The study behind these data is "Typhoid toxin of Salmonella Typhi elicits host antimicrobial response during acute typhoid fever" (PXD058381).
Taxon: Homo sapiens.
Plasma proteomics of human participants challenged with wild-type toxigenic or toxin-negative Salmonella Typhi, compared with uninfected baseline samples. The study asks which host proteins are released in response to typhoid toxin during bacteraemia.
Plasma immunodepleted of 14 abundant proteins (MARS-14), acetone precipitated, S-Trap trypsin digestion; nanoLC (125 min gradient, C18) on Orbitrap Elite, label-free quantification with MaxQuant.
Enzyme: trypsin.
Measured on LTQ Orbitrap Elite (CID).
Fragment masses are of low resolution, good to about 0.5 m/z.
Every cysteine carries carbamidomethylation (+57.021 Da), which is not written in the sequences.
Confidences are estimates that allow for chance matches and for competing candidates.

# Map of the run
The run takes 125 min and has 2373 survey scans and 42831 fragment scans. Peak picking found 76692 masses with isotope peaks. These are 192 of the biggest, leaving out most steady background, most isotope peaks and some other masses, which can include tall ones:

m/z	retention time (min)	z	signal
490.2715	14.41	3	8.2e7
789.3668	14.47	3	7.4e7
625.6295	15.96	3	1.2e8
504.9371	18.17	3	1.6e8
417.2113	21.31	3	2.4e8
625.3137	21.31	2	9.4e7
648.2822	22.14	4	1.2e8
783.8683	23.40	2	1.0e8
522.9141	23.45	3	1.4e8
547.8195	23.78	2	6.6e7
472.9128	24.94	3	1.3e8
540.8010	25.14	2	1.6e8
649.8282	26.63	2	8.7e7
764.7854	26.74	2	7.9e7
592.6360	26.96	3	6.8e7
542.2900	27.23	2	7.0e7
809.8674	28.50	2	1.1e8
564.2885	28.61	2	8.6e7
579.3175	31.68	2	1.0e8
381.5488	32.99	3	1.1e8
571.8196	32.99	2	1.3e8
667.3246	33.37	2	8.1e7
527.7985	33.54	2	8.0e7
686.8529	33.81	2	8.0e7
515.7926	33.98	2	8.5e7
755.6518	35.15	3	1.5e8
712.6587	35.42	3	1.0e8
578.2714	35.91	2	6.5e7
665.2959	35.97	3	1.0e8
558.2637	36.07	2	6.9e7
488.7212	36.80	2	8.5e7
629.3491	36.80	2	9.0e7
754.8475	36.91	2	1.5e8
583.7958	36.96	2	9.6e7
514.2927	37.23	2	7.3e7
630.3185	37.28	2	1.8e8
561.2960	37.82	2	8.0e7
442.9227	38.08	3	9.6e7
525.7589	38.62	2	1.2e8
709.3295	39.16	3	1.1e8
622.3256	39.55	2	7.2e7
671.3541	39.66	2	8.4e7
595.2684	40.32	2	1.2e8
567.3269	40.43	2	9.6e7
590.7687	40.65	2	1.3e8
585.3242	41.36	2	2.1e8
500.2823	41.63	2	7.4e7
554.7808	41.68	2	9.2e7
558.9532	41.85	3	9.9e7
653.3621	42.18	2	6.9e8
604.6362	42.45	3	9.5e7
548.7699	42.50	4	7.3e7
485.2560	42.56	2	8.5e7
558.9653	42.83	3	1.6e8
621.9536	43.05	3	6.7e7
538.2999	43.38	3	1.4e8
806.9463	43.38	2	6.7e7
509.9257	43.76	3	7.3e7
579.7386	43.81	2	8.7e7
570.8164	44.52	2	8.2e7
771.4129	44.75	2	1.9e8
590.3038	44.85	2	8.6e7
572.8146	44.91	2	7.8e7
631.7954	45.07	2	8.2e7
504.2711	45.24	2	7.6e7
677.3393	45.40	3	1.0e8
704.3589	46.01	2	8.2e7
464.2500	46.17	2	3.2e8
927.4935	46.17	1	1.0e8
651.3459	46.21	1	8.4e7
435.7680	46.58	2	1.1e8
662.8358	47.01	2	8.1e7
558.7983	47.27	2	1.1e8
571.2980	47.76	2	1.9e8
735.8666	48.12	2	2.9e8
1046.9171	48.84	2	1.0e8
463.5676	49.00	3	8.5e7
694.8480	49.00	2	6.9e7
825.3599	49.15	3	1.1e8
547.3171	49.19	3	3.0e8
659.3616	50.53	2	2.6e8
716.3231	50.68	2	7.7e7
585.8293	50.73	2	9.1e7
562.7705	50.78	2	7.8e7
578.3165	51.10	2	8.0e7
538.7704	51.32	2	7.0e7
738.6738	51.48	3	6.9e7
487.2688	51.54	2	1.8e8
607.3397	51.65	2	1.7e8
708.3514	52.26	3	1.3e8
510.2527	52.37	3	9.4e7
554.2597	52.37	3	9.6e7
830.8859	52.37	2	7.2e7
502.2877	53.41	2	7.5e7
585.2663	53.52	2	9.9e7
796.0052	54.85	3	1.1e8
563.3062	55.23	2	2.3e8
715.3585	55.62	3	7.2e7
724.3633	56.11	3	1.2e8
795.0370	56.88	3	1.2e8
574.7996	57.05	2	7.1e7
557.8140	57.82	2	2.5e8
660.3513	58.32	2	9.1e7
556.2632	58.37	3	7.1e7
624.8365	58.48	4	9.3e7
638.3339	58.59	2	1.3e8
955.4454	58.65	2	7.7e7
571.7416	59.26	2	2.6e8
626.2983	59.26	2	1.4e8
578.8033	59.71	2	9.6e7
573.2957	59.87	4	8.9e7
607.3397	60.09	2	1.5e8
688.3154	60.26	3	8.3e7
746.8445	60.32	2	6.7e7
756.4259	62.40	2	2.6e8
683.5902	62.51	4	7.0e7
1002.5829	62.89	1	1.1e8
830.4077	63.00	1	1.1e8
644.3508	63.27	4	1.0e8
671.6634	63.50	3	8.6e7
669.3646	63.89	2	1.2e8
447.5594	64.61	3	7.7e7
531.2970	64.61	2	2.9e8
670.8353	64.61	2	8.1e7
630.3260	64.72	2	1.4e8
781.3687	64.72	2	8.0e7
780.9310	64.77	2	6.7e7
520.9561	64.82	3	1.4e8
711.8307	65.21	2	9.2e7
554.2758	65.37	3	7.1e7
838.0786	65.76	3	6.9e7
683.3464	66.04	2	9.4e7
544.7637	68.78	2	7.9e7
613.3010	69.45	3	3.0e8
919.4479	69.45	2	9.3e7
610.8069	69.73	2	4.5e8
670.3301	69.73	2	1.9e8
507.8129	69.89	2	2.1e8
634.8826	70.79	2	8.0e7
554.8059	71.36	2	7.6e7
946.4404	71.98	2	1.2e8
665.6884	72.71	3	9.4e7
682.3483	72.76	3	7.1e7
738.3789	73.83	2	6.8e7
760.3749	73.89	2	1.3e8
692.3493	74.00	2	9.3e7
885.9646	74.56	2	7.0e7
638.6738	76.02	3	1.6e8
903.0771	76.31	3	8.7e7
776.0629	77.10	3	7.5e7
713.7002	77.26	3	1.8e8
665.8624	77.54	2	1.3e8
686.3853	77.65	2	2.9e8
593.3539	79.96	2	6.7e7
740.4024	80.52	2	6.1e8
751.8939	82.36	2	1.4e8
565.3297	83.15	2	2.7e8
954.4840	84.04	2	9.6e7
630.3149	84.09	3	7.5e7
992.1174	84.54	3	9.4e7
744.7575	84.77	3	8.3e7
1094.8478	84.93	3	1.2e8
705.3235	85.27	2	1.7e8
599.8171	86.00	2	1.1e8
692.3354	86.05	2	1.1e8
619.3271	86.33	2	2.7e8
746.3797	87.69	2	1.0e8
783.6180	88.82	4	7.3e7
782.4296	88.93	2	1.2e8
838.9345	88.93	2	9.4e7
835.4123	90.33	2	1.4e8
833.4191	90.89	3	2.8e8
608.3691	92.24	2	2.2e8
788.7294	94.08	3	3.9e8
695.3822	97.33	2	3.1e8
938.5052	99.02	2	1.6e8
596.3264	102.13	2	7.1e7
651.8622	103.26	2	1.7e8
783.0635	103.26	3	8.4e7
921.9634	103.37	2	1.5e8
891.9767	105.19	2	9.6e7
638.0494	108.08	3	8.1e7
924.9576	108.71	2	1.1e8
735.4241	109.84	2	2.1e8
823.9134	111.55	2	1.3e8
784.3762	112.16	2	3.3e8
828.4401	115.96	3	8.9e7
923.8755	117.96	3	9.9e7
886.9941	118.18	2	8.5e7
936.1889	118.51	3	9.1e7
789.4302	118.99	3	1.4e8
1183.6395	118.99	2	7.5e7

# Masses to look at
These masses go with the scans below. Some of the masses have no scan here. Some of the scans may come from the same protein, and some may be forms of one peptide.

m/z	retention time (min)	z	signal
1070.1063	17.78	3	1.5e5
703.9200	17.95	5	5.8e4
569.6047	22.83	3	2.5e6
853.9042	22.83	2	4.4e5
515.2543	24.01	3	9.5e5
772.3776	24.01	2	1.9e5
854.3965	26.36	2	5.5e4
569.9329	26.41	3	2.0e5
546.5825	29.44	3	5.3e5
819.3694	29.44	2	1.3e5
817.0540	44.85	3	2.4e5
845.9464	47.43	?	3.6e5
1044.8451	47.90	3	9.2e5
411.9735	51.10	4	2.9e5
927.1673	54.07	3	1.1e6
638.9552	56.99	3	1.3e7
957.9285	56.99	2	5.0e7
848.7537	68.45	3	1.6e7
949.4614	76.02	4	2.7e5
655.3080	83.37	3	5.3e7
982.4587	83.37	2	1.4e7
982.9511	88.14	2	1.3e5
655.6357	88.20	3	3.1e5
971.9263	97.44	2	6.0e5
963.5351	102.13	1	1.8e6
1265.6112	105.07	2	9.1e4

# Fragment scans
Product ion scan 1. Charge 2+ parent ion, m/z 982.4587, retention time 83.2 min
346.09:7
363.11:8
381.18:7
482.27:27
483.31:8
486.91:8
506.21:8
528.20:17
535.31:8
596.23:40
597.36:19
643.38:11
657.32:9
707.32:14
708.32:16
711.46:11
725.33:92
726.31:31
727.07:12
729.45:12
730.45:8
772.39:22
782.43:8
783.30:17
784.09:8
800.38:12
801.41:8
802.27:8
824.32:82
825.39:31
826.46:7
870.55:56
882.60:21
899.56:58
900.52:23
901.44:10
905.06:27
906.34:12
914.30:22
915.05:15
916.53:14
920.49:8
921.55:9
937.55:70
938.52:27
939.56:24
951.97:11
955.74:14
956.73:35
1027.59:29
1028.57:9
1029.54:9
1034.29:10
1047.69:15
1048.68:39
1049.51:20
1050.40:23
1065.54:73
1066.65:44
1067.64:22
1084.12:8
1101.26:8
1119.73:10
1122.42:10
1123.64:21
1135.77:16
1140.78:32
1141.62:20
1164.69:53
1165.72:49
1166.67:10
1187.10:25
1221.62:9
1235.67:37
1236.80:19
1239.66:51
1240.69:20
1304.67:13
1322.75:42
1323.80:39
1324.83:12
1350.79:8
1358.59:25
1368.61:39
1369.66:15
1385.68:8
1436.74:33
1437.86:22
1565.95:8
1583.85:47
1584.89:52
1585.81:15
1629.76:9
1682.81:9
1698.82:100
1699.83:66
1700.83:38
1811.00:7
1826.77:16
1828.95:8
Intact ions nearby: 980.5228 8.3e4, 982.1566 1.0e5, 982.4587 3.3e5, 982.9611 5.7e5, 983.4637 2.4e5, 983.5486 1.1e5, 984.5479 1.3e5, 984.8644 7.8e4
Peptide candidates:
#1 HQDFNSAVQLVENFCR (99%)
Annotation: 363.11 b3-H2O | 381.18 b3 | 482.27 y3 | 483.31 y3+i | 528.20 b4 | 596.23 y4 | 597.36 y4+i | 707.32 y5-H2O | 708.32 y5-NH3 | 725.33 y5 | 726.31 y5+i | 729.45 b6 | 730.45 b6+i | 772.39 a7 | 782.43 b7-H2O | 783.30 b7-NH3 | 800.38 b7 | 824.32 y6 | 825.39 y6+i | 899.56 b8 | 900.52 b8+i | 920.49 y7-NH3 | 937.55 y7 | 938.52 y7+i | 1027.59 b9 | 1028.57 b9+i | 1065.54 y8 | 1066.65 y8+i | 1123.64 b10-NH3 | 1164.69 y9 | 1221.62 b11-H2O | 1235.67 y10 | 1236.80 y10+i | 1239.66 b11 | 1240.69 b11+i | 1304.67 y11-H2O | 1322.75 y11 | 1323.80 y11+i | 1350.79 b12-H2O | 1368.61 b12 | 1369.66 b12+i | 1436.74 y12 | 1437.86 y12+i | 1565.95 y13-H2O | 1583.85 y13 | 1584.89 y13+i | 1629.76 b14 | 1698.82 y14 | 1699.83 y14+i | 1826.77 y15

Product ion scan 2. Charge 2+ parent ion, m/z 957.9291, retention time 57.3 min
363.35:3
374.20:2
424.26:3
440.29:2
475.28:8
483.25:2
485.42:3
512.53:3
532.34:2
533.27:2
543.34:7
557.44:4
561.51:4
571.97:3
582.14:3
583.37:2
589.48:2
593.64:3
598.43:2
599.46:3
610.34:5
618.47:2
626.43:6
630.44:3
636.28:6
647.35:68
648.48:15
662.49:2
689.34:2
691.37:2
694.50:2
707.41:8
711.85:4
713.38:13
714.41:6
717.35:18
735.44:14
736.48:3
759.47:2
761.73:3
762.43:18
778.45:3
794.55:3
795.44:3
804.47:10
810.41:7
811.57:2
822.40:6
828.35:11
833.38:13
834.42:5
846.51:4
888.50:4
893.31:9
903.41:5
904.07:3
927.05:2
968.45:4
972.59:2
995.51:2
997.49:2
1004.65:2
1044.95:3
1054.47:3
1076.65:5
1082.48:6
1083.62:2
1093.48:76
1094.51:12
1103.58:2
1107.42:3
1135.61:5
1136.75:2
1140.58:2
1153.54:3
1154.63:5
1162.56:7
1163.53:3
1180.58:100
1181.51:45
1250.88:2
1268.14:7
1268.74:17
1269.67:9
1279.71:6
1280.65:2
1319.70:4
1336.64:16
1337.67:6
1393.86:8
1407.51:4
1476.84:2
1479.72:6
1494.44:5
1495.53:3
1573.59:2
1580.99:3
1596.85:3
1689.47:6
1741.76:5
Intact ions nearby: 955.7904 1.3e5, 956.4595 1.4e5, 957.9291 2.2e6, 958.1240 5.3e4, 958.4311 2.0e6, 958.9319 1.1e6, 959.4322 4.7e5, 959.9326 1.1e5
Peptide candidates:
#1 FLCTGGVSPYADPNTCR (99%)
Annotation: 636.28 b6 | 647.35 y5 | 648.48 y5+i | 707.41 a7 | 717.35 b7-H2O | 735.44 b7 | 736.48 b7+i | 762.43 y6 | 804.47 b8-H2O | 822.40 b8 | 828.35 y15²⁺ | 833.38 y7 | 834.42 y7+i | 1082.48 b10 | 1083.62 b10+i | 1093.48 y9 | 1094.51 y9+i | 1135.61 b11-H2O | 1136.75 b11-H2O+i | 1153.54 b11 | 1162.56 y10-H2O | 1180.58 y10 | 1181.51 y10+i | 1268.74 b12 | 1269.67 b12+i | 1279.71 y11 | 1280.65 y11+i | 1319.70 y12-NH3 | 1336.64 y12 | 1393.86 y13 | 1479.72 b14

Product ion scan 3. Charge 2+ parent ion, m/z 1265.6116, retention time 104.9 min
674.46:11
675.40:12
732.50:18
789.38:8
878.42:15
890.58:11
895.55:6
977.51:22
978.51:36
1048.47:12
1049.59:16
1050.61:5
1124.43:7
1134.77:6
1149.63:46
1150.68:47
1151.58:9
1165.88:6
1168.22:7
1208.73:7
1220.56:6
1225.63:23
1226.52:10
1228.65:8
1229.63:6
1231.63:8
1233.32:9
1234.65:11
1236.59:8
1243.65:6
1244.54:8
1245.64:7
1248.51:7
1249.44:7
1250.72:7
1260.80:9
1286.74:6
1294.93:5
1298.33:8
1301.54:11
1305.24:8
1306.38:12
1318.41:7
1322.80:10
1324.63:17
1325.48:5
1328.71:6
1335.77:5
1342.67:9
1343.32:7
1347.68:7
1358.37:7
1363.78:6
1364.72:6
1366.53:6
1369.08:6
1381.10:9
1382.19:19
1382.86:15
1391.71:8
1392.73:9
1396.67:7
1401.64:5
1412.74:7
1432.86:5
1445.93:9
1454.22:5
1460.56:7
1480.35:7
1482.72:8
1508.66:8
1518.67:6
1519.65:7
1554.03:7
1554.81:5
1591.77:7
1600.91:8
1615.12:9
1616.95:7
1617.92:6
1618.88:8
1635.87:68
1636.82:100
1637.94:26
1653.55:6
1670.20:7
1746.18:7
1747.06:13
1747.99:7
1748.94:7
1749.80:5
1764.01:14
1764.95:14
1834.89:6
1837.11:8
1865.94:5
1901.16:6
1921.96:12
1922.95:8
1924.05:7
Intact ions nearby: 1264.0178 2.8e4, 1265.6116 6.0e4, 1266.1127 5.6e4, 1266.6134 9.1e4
Peptide candidates:
#1 NSLFFSAQPFEITASTN[Deamidated]NEGNLK (35%)
#2 NSLFFSAQPFEITASTNNEGN[Deamidated]LK (30%)
#3 NSLFFSAQPFEITASTNN[Deamidated]EGNLK (30%)
Localization is not certain.
Annotation (best match): 674.46 y6 | 789.38 y7 | 878.42 b8-NH3 | 890.58 y8 | 895.55 b8 | 977.51 y9 | 1048.47 y10 | 1149.63 y11 | 1208.73 y22²⁺ | 1250.72 b11-H2O | 1363.78 b12-H2O | 1391.71 y13 | 1392.73 y13+i | 1482.72 b13 | 1618.88 y15-NH3 | 1635.87 y15 | 1764.01 y16 | 1764.95 y16+i | 1834.89 y17 | 1921.96 y18 | 1922.95 y18+i

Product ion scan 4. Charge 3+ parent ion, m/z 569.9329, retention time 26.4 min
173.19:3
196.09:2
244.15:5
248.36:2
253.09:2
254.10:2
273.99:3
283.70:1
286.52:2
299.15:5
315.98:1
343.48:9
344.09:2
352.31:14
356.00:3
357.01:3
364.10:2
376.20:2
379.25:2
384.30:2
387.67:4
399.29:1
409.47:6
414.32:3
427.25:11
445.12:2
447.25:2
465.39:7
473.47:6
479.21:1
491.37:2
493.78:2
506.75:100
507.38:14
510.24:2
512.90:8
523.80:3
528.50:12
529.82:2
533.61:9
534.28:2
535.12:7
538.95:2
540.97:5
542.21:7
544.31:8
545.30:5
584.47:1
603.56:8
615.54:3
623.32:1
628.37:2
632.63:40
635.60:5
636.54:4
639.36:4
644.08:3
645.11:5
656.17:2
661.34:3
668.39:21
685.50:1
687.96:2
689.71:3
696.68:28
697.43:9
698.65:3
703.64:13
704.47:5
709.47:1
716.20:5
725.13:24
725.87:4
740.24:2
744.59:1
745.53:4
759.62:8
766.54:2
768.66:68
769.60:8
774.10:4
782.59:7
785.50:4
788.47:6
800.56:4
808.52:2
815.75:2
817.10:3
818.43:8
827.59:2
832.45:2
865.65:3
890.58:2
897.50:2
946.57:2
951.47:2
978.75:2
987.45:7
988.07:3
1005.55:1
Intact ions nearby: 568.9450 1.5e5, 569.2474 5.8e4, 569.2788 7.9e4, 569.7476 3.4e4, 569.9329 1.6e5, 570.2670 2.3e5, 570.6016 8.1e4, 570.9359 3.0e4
Peptide candidates:
#1 GDSGGAFAVQDPN[Deamidated]DKTK (95%)
Annotation: 173.19 b2 | 352.31 y6²⁺ | 376.20 y3 | 427.25 b6-H2O | 445.12 b6 | 491.37 y4 | 506.75 y15-H2O³⁺ | 632.63 y11²⁺ | 696.68 y13²⁺ | 703.64 y6 | 704.47 y6+i | 725.13 y14²⁺ | 768.66 y15²⁺ | 818.43 y7 | 946.57 y8

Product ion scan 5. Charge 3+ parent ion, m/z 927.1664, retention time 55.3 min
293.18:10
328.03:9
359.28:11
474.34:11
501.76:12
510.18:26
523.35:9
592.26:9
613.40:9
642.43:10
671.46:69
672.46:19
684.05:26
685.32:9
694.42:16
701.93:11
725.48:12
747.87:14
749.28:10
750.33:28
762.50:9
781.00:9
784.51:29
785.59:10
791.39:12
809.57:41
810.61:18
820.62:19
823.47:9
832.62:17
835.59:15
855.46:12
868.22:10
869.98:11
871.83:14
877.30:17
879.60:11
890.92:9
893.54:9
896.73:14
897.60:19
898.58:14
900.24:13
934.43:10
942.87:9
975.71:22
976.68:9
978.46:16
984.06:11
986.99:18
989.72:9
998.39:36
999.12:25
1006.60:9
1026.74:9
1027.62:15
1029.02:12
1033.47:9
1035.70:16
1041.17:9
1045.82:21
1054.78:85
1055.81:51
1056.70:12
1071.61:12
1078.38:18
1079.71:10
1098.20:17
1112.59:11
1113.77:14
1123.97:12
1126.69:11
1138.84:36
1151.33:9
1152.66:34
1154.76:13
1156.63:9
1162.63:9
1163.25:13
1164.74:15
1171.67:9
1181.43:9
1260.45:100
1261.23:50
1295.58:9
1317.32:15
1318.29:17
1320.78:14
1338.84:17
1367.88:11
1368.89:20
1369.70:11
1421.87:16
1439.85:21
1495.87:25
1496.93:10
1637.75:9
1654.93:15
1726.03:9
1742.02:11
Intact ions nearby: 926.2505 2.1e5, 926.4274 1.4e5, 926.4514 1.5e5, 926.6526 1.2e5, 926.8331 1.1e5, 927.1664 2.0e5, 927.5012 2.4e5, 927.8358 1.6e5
Peptide candidates:
#1 ALRLPPTTTCQQQKEELLPAQDIK isolated at M+1 (70%)
#2 ALRLPPTTTCQQQ[Deamidated]KEELLPAQDIK (5%)
Annotation (best match): 671.46 y6 | 672.46 y6+i | 784.51 y7 | 785.59 y7+i | 832.62 b8-H2O | 877.30 b15²⁺ | 879.60 y8-H2O | 897.60 y8 | 898.58 y8+i | 998.39 b17²⁺ | 1026.74 y9 | 1054.78 b18²⁺ | 1138.84 b20²⁺ | 1163.25 y20²⁺ | 1260.45 b22²⁺ | 1367.88 b12 | 1495.87 b13 | 1496.93 b13+i

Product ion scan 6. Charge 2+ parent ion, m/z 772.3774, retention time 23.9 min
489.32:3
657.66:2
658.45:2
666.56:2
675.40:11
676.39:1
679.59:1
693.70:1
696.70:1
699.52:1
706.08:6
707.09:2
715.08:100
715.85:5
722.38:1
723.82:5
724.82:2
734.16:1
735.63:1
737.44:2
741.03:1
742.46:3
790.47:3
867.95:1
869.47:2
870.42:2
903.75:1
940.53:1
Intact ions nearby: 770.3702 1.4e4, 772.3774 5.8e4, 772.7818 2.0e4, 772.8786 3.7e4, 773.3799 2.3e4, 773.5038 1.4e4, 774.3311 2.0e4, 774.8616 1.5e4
Peptide candidates:
#1 DPNTGRLN[Deamidated]GESNLR (90%)
Annotation: 489.32 y4 | 675.40 y6 | 676.39 y6+i | 706.08 y13-H2O²⁺ | 715.08 y13²⁺ | 790.47 y7 | 869.47 b8

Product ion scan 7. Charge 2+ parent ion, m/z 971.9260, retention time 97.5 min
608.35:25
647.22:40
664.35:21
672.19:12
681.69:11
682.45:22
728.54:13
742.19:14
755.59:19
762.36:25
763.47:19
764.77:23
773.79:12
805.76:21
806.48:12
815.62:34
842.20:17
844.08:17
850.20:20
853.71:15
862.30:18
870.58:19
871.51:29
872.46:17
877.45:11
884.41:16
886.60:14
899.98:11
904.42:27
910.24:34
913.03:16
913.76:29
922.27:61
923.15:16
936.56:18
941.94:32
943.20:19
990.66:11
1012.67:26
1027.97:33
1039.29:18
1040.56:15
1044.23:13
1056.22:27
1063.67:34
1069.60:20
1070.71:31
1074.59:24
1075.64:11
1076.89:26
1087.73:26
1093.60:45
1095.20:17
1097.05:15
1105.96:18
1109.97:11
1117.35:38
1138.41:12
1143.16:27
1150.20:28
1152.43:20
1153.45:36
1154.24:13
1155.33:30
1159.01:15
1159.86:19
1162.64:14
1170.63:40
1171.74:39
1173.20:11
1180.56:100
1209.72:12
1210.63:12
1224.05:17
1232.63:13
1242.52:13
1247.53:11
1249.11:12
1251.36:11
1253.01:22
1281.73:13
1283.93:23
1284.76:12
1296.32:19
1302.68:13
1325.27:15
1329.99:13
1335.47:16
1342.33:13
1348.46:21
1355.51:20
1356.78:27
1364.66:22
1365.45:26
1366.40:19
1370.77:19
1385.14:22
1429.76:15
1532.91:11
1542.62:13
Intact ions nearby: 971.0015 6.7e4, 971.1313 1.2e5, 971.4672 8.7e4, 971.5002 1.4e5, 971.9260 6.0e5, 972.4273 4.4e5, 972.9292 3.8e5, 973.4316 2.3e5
Peptide candidates: no confident match

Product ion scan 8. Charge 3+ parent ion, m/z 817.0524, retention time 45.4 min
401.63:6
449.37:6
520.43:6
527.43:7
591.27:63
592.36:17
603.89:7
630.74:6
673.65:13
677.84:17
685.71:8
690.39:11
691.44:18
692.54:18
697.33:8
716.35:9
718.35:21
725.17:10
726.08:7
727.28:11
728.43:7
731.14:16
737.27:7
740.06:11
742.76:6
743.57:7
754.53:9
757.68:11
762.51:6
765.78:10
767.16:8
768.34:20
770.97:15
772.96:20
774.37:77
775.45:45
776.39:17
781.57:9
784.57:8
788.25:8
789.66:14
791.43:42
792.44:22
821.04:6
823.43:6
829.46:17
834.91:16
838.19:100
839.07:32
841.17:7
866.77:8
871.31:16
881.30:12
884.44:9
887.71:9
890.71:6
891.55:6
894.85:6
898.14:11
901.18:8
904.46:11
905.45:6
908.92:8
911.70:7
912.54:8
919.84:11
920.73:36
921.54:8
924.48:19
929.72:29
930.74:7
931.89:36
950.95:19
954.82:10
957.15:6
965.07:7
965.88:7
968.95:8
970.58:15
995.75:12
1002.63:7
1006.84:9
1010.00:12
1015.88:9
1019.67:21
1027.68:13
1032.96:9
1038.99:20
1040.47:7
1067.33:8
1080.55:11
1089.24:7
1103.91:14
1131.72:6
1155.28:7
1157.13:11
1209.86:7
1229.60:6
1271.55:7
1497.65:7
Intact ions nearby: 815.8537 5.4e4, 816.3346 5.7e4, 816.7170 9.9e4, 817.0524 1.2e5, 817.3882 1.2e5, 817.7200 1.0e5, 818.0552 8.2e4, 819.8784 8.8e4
Peptide candidates:
#1 RQECSIPVCGQDQVTVAM[Oxidation]TPR isolated at M+1 (35%)
#2 RQECSIPVCGQDQ[Deamidated]VTVAM[Oxidation]TPR (30%)
#3 RQECSIPVCGQ[Deamidated]DQVTVAM[Oxidation]TPR (15%)
Annotation (best match): 520.43 y4 | 591.27 y5 | 592.36 y5+i | 690.39 y6 | 740.06 y13²⁺ | 770.97 b13-H2O²⁺ | 774.37 b6 | 775.45 b6+i | 789.66 y14²⁺ | 791.43 y7 | 792.44 y7+i | 838.19 y15²⁺ | 871.31 b7 | 920.73 b16-H2O²⁺ | 929.72 b16²⁺ | 965.07 b17²⁺ | 970.58 b8 | 1089.24 b19²⁺

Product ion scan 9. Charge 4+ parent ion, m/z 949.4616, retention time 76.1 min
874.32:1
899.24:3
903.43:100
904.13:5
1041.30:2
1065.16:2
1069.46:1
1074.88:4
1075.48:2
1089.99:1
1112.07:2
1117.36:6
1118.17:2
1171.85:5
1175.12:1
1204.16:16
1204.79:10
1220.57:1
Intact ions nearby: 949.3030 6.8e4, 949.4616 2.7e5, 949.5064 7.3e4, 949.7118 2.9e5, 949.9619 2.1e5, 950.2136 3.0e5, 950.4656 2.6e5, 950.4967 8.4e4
Peptide candidates:
#1 ISSDLDGHPVPKQAFTDVATGSLGQGLGAACGM[Oxidation]AYTGK isolated at M+1 (30%)
Annotation: 903.43 y8

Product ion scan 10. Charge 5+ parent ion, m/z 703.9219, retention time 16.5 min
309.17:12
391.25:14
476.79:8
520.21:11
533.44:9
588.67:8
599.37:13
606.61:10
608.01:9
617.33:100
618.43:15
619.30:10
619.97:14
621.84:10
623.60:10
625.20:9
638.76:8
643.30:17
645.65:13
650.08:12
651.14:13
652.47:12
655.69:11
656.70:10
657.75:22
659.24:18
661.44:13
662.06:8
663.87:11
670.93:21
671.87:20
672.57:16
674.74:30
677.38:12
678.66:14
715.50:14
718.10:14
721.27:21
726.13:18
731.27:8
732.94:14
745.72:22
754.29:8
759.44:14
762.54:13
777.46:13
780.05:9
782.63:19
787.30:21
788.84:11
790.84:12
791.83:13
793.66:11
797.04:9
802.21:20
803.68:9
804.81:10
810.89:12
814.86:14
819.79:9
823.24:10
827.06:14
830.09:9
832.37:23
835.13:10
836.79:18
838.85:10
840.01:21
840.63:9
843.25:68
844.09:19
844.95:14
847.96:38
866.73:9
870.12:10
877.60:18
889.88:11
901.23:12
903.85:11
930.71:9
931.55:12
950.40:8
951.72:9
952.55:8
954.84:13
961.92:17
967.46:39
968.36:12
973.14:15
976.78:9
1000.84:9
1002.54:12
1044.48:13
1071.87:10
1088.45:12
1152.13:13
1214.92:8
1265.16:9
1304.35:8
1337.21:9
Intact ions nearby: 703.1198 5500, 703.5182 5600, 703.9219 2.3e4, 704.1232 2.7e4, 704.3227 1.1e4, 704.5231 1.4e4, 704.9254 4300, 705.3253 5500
Peptide candidates:
#1 SAAPEQSHVVQDCYHGDGQSYRGTYSTTVTGR isolated at M+1 (30%)
Annotation: 309.17 b4-H2O | 533.44 y5 | 617.33 y6-NH3 | 618.43 y6-NH3+i | 721.27 y7 | 967.46 y9-H2O | 968.36 y9-H2O+i

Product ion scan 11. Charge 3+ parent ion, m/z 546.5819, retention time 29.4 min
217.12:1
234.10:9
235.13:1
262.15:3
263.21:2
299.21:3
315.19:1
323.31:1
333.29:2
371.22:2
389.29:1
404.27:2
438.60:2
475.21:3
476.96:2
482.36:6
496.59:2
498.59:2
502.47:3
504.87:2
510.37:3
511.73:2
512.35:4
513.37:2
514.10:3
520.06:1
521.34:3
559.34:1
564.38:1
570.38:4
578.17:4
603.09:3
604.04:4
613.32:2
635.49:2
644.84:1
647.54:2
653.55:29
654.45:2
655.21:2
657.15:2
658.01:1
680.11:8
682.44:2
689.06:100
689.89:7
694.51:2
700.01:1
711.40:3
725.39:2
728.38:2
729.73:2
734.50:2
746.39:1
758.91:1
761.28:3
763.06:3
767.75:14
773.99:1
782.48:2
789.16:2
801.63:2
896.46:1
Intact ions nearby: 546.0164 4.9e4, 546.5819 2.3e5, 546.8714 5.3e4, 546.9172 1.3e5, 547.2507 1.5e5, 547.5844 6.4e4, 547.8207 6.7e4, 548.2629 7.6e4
Peptide candidates:
#1 NFATSNKM[Oxidation]DMTFSK (95%)
Annotation: 234.10 y2 | 262.15 b2 | 482.36 y4 | 502.47 y8²⁺ | 521.34 b5 | 603.09 y10²⁺ | 653.55 y11²⁺ | 680.11 y12-H2O²⁺ | 689.06 y12²⁺ | 711.40 y6-NH3 | 728.38 y6

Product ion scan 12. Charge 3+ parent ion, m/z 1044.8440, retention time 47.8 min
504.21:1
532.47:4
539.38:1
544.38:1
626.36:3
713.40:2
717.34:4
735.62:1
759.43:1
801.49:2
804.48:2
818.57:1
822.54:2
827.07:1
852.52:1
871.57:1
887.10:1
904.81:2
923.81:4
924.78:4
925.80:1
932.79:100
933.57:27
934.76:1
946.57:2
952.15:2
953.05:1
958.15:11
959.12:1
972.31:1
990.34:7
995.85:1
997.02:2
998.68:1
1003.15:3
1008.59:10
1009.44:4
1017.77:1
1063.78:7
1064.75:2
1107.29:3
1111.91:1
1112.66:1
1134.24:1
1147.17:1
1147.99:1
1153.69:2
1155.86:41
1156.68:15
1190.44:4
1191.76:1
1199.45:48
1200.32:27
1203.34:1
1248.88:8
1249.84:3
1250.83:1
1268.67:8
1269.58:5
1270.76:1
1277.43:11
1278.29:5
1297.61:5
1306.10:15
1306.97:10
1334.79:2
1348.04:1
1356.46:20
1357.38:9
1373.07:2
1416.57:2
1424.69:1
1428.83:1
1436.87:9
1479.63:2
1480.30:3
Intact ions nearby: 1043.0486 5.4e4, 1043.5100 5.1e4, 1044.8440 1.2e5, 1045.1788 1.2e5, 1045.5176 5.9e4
Compared with scan 2, the neutral mass is about 1217.67 Da heavier. The peaks in common include scan 2's b8 and b11. Moved by the same mass, divided by the ion's charge: that scan's y15²⁺ to 1436.87 (y27²⁺ here).
Peptide candidates:
#1 FLCTGGVSPYADPN[Deamidated]TCRGDSGGPLIVHKR (85%)
Annotation: 532.47 y10²⁺ | 717.34 b7-H2O | 822.54 b8 | 932.79 y17²⁺ | 958.15 y27³⁺ | 1063.78 y10 | 1064.75 y10+i | 1153.69 b11 | 1155.86 y21²⁺ | 1199.45 y22²⁺ | 1268.67 b12 or y24-H2O²⁺ | 1277.43 y24²⁺ | 1306.10 y25²⁺ | 1356.46 y26²⁺ | 1436.87 y27²⁺

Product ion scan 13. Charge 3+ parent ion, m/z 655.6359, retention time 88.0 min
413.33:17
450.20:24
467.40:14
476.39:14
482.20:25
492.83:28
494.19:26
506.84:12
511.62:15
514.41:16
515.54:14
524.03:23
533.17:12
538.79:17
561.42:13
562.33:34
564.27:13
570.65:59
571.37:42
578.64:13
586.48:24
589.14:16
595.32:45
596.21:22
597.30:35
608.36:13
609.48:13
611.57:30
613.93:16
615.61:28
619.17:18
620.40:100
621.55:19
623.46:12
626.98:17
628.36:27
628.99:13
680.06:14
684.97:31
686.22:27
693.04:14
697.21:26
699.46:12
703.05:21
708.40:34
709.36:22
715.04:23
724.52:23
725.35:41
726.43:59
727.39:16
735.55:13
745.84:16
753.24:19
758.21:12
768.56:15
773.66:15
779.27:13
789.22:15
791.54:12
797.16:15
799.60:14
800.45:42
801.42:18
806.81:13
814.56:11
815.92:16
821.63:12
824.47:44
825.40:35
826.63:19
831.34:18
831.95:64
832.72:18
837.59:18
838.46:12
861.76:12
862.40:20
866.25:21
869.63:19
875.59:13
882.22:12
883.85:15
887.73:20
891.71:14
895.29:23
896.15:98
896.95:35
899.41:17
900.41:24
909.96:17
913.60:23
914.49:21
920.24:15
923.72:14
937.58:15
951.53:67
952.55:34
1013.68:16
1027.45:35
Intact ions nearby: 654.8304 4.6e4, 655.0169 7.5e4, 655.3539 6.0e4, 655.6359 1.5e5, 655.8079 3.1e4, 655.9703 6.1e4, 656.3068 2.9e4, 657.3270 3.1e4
Compared with scan 1, this peptide measures about 0.98 Da heavier. The peaks in common include scan 1's b7, b8, b9 and y3.
Peptide candidates:
#1 HQDFNSAVQLVEN[Deamidated]FCR (90%)
Annotation: 450.20 b8²⁺ | 482.20 y3 | 514.41 b9²⁺ | 570.65 b10²⁺ | 597.30 y4 | 620.40 b11²⁺ | 684.97 b12²⁺ | 726.43 y5 | 727.39 y5+i | 800.45 b7 | 801.42 b7+i | 815.92 b14²⁺ | 896.15 b15²⁺ | 899.41 b8 | 1027.45 b9

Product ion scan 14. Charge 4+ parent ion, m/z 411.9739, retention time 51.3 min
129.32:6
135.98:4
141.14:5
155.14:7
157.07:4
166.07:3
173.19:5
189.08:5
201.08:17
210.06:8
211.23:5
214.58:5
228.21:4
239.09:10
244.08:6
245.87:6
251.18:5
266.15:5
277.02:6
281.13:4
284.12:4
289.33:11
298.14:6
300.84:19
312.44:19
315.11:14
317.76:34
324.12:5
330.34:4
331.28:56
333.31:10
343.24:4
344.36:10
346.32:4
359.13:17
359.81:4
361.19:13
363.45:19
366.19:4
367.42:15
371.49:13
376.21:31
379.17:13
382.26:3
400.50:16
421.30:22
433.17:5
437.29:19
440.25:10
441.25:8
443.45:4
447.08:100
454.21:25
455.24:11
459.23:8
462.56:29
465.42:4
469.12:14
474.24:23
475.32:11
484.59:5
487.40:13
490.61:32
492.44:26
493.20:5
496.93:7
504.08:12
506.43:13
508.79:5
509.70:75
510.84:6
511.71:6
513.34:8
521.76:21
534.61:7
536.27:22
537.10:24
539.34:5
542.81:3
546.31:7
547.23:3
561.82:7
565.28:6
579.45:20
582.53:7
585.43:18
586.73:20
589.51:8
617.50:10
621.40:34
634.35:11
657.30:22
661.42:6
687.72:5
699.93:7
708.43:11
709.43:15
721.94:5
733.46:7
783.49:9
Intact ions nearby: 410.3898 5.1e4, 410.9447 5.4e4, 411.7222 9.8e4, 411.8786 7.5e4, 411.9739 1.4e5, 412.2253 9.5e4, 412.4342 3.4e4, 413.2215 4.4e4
Peptide candidates:
#1 RNESLTATDGLRGVR (40%)
Annotation: 300.84 b5²⁺ or y5²⁺ | 331.28 y3 | 437.29 y8²⁺ or b8²⁺ | 459.23 y13³⁺ or a4 | 487.40 y4 | 657.30 y6

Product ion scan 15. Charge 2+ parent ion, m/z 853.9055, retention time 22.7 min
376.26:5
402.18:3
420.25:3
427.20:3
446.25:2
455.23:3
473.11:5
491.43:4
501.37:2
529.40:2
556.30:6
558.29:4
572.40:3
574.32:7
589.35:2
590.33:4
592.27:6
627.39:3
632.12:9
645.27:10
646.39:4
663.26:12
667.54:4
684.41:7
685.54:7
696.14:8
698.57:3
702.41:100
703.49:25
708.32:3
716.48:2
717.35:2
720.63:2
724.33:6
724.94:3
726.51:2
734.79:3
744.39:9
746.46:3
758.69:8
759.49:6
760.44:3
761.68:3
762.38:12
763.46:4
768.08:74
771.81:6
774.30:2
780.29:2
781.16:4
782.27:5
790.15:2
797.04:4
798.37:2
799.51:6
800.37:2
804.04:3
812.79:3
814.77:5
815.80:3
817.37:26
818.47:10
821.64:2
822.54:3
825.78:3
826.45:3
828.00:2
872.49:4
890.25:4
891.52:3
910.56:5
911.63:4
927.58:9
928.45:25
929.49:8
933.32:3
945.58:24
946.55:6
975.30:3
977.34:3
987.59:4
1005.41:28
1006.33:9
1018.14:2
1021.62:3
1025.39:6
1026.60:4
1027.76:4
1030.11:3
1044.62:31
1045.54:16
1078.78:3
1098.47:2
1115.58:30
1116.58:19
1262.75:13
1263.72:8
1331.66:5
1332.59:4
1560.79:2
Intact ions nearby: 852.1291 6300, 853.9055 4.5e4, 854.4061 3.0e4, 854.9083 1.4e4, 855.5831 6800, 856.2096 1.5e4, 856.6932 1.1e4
Peptide candidates:
#1 GDSGGAFAVQDPNDKTK (99%)
Annotation: 376.26 y3 | 427.20 b6-H2O | 491.43 y4 | 574.32 b7-H2O | 592.27 b7 | 632.12 y11²⁺ | 645.27 b8-H2O | 646.39 b8-H2O+i | 663.26 b8 | 684.41 y6-H2O | 702.41 y6 | 703.49 y6+i | 744.39 b9-H2O | 762.38 b9 | 763.46 b9+i | 768.08 y15²⁺ | 799.51 y7-H2O | 817.37 y7 | 818.47 y7+i | 872.49 b10-H2O | 927.58 y8-H2O | 928.45 y8-NH3 | 929.49 y8-NH3+i | 945.58 y8 | 946.55 y8+i | 1005.41 b11 | 1006.33 b11+i | 1044.62 y9 | 1045.54 y9+i | 1115.58 y10 | 1116.58 y10+i | 1262.75 y11 | 1263.72 y11+i | 1331.66 b14 | 1332.59 b14+i | 1560.79 b16

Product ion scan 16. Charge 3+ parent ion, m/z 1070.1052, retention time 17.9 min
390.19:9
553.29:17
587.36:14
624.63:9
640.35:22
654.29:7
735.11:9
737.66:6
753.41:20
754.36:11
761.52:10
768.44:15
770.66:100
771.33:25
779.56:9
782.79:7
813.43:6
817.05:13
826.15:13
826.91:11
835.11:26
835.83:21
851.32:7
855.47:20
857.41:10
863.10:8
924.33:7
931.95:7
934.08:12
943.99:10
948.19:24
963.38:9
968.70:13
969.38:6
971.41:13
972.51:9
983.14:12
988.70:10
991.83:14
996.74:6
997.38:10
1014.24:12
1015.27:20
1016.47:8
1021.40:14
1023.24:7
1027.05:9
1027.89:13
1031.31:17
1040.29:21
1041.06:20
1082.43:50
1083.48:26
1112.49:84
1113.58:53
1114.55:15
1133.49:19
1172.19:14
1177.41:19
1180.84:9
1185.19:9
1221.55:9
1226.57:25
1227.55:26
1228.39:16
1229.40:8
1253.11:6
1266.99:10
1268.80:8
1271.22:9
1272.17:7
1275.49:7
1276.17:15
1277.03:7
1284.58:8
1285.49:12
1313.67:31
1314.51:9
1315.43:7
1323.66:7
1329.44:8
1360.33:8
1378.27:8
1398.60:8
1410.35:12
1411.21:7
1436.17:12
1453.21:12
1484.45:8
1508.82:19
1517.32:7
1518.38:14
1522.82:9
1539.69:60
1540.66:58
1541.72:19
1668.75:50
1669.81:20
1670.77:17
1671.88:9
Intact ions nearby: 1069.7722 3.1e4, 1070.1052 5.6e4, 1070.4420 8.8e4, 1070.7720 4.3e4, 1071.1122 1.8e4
Peptide candidates:
#1 GGQGHGCVSGGQ[Deamidated]PSGCGQPESNPCSQSYSQR (55%)
#2 GGQGHGCVSGGQPSGCGQPESNPCSQSYSQR isolated at M+1 (20%)
Annotation (best match): 390.19 y3 | 553.29 y4 | 640.35 y5 | 654.29 b7 | 753.41 b8 | 754.36 b8+i | 768.44 y6 | 771.33 b17²⁺ | 855.47 y7 | 863.10 y15²⁺ | 971.41 y17²⁺ | 1015.27 y18²⁺ | 1112.49 y9 | 1113.58 y9+i | 1177.41 b24²⁺ | 1185.19 y22²⁺ | 1226.57 y10 | 1276.17 b26-H2O²⁺ | 1285.49 b26²⁺ | 1313.67 y11 | 1314.51 y11+i | 1410.35 b28²⁺ | 1508.82 b30-H2O²⁺ | 1539.69 y13 | 1540.66 y13+i

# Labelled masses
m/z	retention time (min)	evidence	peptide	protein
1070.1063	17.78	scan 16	GGQGHGCVSGGQ[Deamidated]PSGCGQPESNPCSQSYSQR (uncertain)	FLG2, a contaminant, if the peptide is right
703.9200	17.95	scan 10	SAAPEQSHVVQDCYHGDGQSYRGTYSTTVTGR isolated at M+1 (only a guess)	LPA, if the peptide is right
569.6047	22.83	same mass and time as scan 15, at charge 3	GDSGGAFAVQDPNDKTK	C1S
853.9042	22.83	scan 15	GDSGGAFAVQDPNDKTK	C1S
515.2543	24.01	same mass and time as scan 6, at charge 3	DPNTGRLN[Deamidated]GESNLR	APOB
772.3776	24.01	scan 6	DPNTGRLN[Deamidated]GESNLR	APOB
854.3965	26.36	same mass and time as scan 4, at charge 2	GDSGGAFAVQDPN[Deamidated]DKTK	C1S
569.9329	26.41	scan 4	GDSGGAFAVQDPN[Deamidated]DKTK	C1S
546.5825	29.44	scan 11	NFATSNKM[Oxidation]DMTFSK	APOB
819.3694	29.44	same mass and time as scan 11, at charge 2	NFATSNKM[Oxidation]DMTFSK	APOB
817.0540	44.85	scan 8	RQECSIPVCGQDQVTVAM[Oxidation]TPR isolated at M+1 (only a guess)	F2, if the peptide is right
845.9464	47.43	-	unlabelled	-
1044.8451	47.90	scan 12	FLCTGGVSPYADPN[Deamidated]TCRGDSGGPLIVHKR	CFB
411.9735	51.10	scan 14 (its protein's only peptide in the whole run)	RNESLTATDGLRGVR (only a guess)	SH3PXD2A, if the peptide is right (rests on one peptide)
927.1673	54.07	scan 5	ALRLPPTTTCQQQKEELLPAQDIK isolated at M+1 (uncertain)	CFB, if the peptide is right
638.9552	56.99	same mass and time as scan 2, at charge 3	FLCTGGVSPYADPNTCR	CFB
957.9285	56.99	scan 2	FLCTGGVSPYADPNTCR	CFB
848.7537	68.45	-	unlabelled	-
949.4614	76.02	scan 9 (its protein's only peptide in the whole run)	ISSDLDGHPVPKQAFTDVATGSLGQGLGAACGM[Oxidation]AYTGK isolated at M+1 (only a guess)	TKT, if the peptide is right (rests on one peptide)
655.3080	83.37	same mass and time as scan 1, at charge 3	HQDFNSAVQLVENFCR	F2
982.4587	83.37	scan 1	HQDFNSAVQLVENFCR	F2
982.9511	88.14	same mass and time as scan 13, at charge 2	HQDFNSAVQLVEN[Deamidated]FCR	F2
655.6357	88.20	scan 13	HQDFNSAVQLVEN[Deamidated]FCR	F2
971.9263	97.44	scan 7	unlabelled	-
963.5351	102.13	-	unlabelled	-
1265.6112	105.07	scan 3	NSLFFSAQPFEITASTN[Deamidated]NEGNLK (site uncertain)	APOB

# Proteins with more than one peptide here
- Scans 2 and 12: 2 peptides of Complement factor B (CFB, P00751). These scans cover residues 680-708 of its 764 residues. Scan 5 may belong here too.
- Scans 3, 6 and 11: 3 peptides of Apolipoprotein B-100 (APOB, P04114). These scans cover residues 1508-1521, 1580-1593 and 3035-3057 of its 4563 residues.